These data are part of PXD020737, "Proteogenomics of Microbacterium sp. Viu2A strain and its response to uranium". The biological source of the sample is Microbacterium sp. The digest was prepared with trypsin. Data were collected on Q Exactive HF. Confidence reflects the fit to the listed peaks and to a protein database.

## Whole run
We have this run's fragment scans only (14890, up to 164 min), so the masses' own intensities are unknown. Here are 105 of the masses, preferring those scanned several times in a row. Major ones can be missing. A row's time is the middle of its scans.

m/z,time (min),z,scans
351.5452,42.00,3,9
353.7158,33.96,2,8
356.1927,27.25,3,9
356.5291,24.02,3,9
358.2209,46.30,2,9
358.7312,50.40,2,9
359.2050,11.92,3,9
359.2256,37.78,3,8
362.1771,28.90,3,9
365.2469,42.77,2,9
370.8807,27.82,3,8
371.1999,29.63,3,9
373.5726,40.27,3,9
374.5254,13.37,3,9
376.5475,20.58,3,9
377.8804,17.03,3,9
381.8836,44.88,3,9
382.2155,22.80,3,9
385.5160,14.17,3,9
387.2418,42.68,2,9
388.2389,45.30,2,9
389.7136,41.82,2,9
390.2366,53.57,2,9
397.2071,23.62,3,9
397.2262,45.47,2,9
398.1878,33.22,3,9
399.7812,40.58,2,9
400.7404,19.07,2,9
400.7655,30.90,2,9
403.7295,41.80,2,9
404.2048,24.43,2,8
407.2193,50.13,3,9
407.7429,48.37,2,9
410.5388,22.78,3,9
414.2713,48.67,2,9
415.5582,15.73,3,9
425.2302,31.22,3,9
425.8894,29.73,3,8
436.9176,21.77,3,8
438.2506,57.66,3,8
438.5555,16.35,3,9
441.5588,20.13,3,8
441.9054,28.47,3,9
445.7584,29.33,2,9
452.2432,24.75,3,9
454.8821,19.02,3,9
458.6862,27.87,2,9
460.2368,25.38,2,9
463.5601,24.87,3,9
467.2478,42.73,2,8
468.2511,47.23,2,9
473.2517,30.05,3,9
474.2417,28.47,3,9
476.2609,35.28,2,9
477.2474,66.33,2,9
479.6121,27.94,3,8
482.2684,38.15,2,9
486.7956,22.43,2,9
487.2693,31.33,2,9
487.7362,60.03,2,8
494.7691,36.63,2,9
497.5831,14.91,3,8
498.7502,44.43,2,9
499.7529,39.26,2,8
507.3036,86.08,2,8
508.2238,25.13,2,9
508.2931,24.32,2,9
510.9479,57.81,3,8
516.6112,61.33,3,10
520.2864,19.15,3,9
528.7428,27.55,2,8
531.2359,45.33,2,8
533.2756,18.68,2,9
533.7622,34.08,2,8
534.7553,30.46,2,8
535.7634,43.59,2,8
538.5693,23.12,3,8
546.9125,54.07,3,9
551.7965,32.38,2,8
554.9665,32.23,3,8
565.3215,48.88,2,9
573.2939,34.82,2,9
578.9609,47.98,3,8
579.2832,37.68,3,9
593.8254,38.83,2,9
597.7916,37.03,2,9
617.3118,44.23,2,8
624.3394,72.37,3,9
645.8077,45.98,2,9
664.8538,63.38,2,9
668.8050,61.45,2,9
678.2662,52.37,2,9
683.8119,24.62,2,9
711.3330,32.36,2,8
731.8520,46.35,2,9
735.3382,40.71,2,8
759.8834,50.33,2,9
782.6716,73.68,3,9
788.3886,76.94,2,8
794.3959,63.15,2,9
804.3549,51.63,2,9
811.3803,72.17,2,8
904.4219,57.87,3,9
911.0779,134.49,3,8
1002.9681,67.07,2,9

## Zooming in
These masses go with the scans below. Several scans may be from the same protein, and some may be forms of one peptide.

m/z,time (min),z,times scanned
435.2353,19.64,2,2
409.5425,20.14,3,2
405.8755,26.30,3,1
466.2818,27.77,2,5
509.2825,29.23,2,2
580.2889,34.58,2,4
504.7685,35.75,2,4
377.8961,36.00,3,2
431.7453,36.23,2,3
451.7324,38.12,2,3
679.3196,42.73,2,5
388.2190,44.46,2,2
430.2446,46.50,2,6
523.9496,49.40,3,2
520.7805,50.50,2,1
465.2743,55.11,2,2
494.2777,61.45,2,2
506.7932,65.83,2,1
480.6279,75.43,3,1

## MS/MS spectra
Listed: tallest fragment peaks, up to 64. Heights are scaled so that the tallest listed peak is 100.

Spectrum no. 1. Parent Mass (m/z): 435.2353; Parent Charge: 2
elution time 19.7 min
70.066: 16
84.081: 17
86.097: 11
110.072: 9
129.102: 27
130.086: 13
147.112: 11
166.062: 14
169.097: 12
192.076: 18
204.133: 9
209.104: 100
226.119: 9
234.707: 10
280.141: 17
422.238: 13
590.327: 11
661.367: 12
Sequences that fit:
- AHAPAFAGK (firm)
Peak labels: immonium P 70.066 | immonium K-NH3 84.081 | immonium H 110.072 | y1-H2O 129.102 | y1-NH3 130.086 | y1 147.112 | internal-AP 169.097 | y2 204.133 | b2 209.104 | b3 280.141 | y4 422.238 | y6 590.327 | y7 661.367

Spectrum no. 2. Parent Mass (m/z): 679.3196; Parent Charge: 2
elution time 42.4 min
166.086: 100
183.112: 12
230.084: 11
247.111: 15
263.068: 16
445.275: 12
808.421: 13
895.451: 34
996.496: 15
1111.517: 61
Sequences that fit:
- VM(+15.99)DTSYAEGAGIK (good)
Peak labels: b2-CH4SO 183.112 | b2 247.111 | internal-M(+15.99)D 263.068 | y5 445.275 | y8 808.421 | y9 895.451 | y10 996.496 | y11 1111.517

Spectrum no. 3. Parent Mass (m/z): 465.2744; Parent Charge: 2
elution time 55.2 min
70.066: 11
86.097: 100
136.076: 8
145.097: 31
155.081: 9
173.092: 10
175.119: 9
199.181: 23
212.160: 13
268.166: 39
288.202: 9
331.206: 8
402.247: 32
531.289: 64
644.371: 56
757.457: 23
Sequences that fit:
- ATLLEAGVR (firm)
Peak labels: immonium L/I 86.097 | a2 145.097 | b2-H2O 155.081 | b2 173.092 | y1 175.119 | b3-H2O 268.166 | y3 331.206 | y4 402.247 | y5 531.289 | y6 644.371 | y7 757.457

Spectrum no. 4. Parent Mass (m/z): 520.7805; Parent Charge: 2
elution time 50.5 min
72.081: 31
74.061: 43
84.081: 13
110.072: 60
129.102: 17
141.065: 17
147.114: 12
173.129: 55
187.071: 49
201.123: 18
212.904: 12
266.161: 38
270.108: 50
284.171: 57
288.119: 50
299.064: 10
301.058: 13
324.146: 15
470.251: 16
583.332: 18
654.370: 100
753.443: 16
Sequences that fit:
- ADTVALWHK (firm)
Peak labels: immonium V 72.081 | immonium T 74.061 | immonium K-NH3 84.081 | immonium H 110.072 | y1-H2O 129.102 | y1 147.114 | internal-TV-CO 173.129 | b2 187.071 | internal-TV 201.123 | y2-H2O 266.161 | b3-H2O 270.108 | y2 284.171 | b3 288.119 | internal-WH 324.146 | y3 470.251 | y4 583.332 | y5 654.370 | y6 753.443

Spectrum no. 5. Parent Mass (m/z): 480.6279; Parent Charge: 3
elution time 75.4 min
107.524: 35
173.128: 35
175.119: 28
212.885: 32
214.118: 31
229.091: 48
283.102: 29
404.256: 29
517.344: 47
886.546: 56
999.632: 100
Sequences that fit:
- INNVLGQALLTKR (good)
Peak labels: y1 175.119 | internal-NV 214.118 | internal-NN 229.091 | y3 404.256 | y4 517.344 | y8 886.546 | y9 999.632

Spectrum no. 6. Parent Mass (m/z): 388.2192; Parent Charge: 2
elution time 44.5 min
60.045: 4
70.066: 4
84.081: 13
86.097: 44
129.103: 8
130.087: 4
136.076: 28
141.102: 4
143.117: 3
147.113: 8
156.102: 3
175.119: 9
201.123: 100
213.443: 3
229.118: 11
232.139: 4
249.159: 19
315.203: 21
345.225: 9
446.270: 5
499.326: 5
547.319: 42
Sequences that fit:
- DITTLGR (firm)
Peak labels: immonium L/I 86.097 | y1 175.119 | a2 201.123 | b2 229.118 | y2 232.139 | y3 345.225 | y4 446.270 | y5 547.319

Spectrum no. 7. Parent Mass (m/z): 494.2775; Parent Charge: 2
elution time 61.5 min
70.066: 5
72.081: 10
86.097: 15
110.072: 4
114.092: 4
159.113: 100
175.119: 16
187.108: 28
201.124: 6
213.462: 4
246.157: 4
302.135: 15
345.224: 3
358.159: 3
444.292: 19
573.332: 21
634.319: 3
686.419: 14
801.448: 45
Sequences that fit:
- SVDLEVVAR (firm)
Peak labels: immonium V 72.081 | immonium L/I 86.097 | a2 159.113 | y1 175.119 | b2 187.108 | y2 246.157 | b3 302.135 | y3 345.224 | internal-DLE 358.159 | y4 444.292 | y5 573.332 | y6 686.419 | y7 801.448

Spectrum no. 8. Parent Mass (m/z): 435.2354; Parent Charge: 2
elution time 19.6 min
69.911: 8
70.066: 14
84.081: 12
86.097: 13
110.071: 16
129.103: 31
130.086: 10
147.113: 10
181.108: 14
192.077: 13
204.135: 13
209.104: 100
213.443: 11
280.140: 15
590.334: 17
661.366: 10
The same precursor as scan 1 and at about the same time. Recurring here: scan 1's b2, b3, y1, y2, y6 and y7.
Sequences that fit:
- AHAPAFAGK (firm)
Peak labels: immonium P 70.066 | immonium K-NH3 84.081 | immonium H 110.071 | y1-H2O 129.103 | y1-NH3 130.086 | y1 147.113 | a2 181.108 | y2 204.135 | b2 209.104 | b3 280.140 | y6 590.334 | y7 661.366

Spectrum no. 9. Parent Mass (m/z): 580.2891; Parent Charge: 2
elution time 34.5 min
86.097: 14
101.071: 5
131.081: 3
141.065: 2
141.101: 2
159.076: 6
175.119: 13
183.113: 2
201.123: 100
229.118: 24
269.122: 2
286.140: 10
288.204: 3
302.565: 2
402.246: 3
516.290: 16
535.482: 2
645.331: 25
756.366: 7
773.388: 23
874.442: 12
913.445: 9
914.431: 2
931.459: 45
Sequences that fit:
- DLGTQENNIR (firm)
Peak labels: immonium L/I 86.097 | immonium Q 101.071 | internal-GT-CO 131.081 | internal-GT-H2O 141.065 | internal-GT 159.076 | y1 175.119 | a2 201.123 | b2 229.118 | b3 286.140 | y2 288.204 | y3 402.246 | y4 516.290 | y5 645.331 | y6-NH3 756.366 | y6 773.388 | y7 874.442 | y8-H2O 913.445 | y8-NH3 914.431 | y8 931.459

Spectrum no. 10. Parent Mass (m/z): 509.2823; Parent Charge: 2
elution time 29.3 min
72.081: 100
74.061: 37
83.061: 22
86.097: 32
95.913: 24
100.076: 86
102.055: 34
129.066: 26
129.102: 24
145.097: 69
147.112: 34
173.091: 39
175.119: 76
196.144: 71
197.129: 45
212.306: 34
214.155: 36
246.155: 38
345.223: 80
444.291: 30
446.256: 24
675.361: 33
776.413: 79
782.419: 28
Sequences that fit:
- QITTQEGLK (firm)
Peak labels: immonium T 74.061 | immonium L/I 86.097 | immonium E 102.055 | y1-H2O 129.102 | y1 147.112 | a2 214.155 | y4 446.256 | y6 675.361 | y7 776.413

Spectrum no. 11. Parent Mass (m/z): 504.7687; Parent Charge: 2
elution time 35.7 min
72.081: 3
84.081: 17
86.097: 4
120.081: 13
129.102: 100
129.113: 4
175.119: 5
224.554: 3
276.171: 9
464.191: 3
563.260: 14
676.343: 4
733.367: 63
Sequences that fit:
- FKGIVC(+57.02)ER (firm)
Peak labels: immonium V 72.081 | immonium K-NH3 84.081 | immonium L/I 86.097 | immonium F 120.081 | immonium R 129.113 | y1 175.119 | b2 276.171 | y3 464.191 | y4 563.260 | y5 676.343 | y6 733.367

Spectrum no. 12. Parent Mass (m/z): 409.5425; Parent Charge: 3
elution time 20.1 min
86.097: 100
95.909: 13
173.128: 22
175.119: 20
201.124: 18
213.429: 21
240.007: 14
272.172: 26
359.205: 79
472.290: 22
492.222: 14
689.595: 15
Sequences that fit:
- EVHSGASSLSPR (good)
Peak labels: immonium L/I 86.097 | y1 175.119 | a2 201.124 | y2 272.172 | y3 359.205 | y4 472.290 | b5-H2O 492.222

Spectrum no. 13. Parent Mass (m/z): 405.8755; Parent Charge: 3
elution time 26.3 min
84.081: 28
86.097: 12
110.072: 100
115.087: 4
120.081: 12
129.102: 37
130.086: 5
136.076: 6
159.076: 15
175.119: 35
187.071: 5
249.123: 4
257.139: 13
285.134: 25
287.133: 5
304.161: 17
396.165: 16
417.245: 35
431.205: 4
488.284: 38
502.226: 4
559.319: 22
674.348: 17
Sequences that fit:
- HFEKDAALER (firm)
Peak labels: immonium K-NH3 84.081 | immonium L/I 86.097 | immonium H 110.072 | immonium F 120.081 | internal-DA-CO 159.076 | y1 175.119 | internal-DA 187.071 | a2 257.139 | b2 285.134 | y2-NH3 287.133 | y2 304.161 | b3-H2O 396.165 | y3 417.245 | y4 488.284 | y5 559.319 | y6 674.348

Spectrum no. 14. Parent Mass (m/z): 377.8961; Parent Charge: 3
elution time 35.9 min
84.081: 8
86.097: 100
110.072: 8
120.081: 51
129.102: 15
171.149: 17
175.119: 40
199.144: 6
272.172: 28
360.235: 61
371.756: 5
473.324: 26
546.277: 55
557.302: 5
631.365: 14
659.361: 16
Sequences that fit:
- FRQNLLGKR (firm)
Peak labels: immonium K-NH3 84.081 | immonium L/I 86.097 | immonium F 120.081 | y1 175.119 | y3 360.235 | b4 546.277 | a5 631.365 | b5 659.361

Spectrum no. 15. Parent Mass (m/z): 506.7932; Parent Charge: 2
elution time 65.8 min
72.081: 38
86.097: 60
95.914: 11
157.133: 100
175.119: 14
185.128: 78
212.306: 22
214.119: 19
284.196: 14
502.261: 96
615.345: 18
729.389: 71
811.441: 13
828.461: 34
Sequences that fit:
- ALVNLPTER (firm)
Peak labels: immonium V 72.081 | immonium L/I 86.097 | a2 157.133 | y1 175.119 | b2 185.128 | internal-VN 214.119 | b3 284.196 | y4 502.261 | y5 615.345 | y6 729.389 | y7 828.461

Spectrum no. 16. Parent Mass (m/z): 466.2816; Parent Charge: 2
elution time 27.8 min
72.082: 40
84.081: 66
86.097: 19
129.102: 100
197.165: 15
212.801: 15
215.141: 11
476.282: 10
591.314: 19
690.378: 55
Sequences that fit:
- KIVDTVTR (good)
Peak labels: immonium V 72.082 | immonium K-NH3 84.081 | immonium L/I 86.097 | y4 476.282 | y5 591.314 | y6 690.378

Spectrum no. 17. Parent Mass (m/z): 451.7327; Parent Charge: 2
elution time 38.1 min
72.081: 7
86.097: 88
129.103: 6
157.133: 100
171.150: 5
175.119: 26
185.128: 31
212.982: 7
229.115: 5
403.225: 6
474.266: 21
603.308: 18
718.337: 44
Sequences that fit:
- ALDEAIDR (firm)
Peak labels: immonium L/I 86.097 | a2 157.133 | y1 175.119 | b2 185.128 | internal-LD 229.115 | y3 403.225 | y4 474.266 | y5 603.308 | y6 718.337

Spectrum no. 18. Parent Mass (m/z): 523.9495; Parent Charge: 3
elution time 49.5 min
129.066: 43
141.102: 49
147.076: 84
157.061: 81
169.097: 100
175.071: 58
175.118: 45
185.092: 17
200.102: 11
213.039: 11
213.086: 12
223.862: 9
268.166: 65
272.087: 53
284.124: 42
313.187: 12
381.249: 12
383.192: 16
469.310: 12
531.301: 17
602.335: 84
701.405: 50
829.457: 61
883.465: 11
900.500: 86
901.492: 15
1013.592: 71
Sequences that fit:
- SSDPAVLAQVANNKR (firm)
Peak labels: internal-PA-CO 141.102 | a2 147.076 | b2-H2O 157.061 | internal-PA 169.097 | b2 175.071 | y1 175.118 | internal-DP-CO 185.092 | internal-AQ 200.102 | internal-DP 213.086 | internal-PAV 268.166 | b3-H2O 272.087 | internal-DPA 284.124 | internal-LAQ 313.187 | internal-PAVL 381.249 | internal-DPAV 383.192 | y4 531.301 | y5 602.335 | y6 701.405 | y7 829.457 | y8-NH3 883.465 | y8 900.500 | y9 1013.592

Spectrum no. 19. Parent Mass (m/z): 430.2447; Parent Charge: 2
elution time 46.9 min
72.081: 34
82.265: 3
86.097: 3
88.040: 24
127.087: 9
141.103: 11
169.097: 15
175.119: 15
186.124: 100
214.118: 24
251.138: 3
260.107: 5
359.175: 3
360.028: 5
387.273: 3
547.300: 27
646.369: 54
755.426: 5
Sequences that fit:
- NVVC(+57.02)VIR (firm)
Peak labels: immonium V 72.081 | immonium L/I 86.097 | y1 175.119 | a2 186.124 | b2 214.118 | internal-VC(+57.02) 260.107 | internal-VVC(+57.02) 359.175 | y3 387.273 | y4 547.300 | y5 646.369

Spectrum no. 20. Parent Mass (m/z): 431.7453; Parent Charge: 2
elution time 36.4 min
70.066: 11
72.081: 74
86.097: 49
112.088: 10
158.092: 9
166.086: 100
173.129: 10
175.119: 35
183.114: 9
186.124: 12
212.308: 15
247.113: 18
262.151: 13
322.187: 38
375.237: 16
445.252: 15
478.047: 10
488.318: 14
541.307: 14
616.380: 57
Sequences that fit:
- VM(+15.99)QILSR (firm)
Peak labels: immonium V 72.081 | immonium L/I 86.097 | immonium R-NH3 112.088 | y1-NH3 158.092 | y1 175.119 | b2-CH4SO 183.114 | b2 247.113 | y2 262.151 | y3 375.237 | y4 488.318 | y5 616.380

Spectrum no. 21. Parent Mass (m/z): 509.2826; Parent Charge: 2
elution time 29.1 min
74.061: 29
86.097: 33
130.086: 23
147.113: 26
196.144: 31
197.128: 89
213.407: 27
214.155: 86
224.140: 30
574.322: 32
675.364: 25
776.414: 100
Same precursor as scan 10 and at about the same time. The peaks in common include that scan's y1, y6 and y7.
Sequences that fit:
- QITTQEGLK (firm)
Peak labels: immonium T 74.061 | immonium L/I 86.097 | y1-NH3 130.086 | y1 147.113 | a2 214.155 | b2-H2O 224.140 | y5 574.322 | y6 675.364 | y7 776.414

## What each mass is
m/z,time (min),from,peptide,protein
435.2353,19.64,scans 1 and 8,AHAPAFAGK,2-methylcitrate dehydratase (A0AAJ5VAD7)
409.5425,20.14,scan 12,EVHSGASSLSPR,DNA-binding response regulator (A0A4Y4B8N9)
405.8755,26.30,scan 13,HFEKDAALER,ATP-dependent Clp protease ATP-binding protein (A0A4Y4BBA9)
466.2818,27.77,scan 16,KIVDTVTR,rpsJ
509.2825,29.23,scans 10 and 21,QITTQEGLK,ftsH
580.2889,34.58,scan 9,DLGTQENNIR,rpoC
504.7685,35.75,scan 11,FKGIVC(+57.02)ER,rpoC
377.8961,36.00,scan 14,FRQNLLGKR,rpoC
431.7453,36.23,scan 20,VM(+15.99)QILSR,ATP-dependent Clp protease ATP-binding protein (A0A4Y4BBA9)
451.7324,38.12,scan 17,ALDEAIDR,ftsH
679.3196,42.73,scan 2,VM(+15.99)DTSYAEGAGIK,prfB
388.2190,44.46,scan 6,DITTLGR,Aspartate kinase (A0ACD4B3Z8)
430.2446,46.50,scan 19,NVVC(+57.02)VIR,rpsJ
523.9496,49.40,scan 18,SSDPAVLAQVANNKR,DEAD/DEAH box helicase (A0ACD4B3P9)
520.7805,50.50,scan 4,ADTVALWHK,2-methylcitrate dehydratase (A0AAJ5VAD7)
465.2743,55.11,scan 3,ATLLEAGVR,NAD(P)H-quinone dehydrogenase (A0AAD3ZYS6)
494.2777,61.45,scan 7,SVDLEVVAR,ftsH
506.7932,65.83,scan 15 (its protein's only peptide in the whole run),ALVNLPTER,DUF262 domain-containing protein (A0AAJ5VE26) (rests on one peptide)
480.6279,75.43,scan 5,INNVLGQALLTKR,trpB

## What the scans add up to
- Scans 1, 4 and 8: 2 peptides of 2-methylcitrate dehydratase (PWF71_15145, A0AAJ5VAD7, Microbacterium maritypicum). These scans cover residues 222-230 and 384-392 of its 508 residues.
- Scans 7, 10, 17 and 21: 3 peptides of ATP-dependent zinc metalloprotease FtsH (ftsH, A0AAD3ZYA3, Microbacterium maritypicum). These scans cover residues 36-44, 355-363 and 396-403 of its 666 residues.
- Scans 9, 11 and 14: 3 peptides of DNA-directed RNA polymerase subunit beta' (rpoC, A0A4Y4B5L0, Microbacterium maritypicum). These scans cover residues 70-77, 147-156 and 413-421 of its 1291 residues.
- Scans 13 and 20: 2 peptides of ATP-dependent Clp protease ATP-binding protein (F6W70_02015, A0A4Y4BBA9, Microbacterium maritypicum). These scans cover residues 200-206 and 331-340 of its 844 residues.
- Scans 16 and 19: 2 peptides of 30S ribosomal protein S10 (rpsJ, A0ACD4B4C1, Microbacterium maritypicum). These scans cover residues 24-31 and 47-53 of its 102 residues.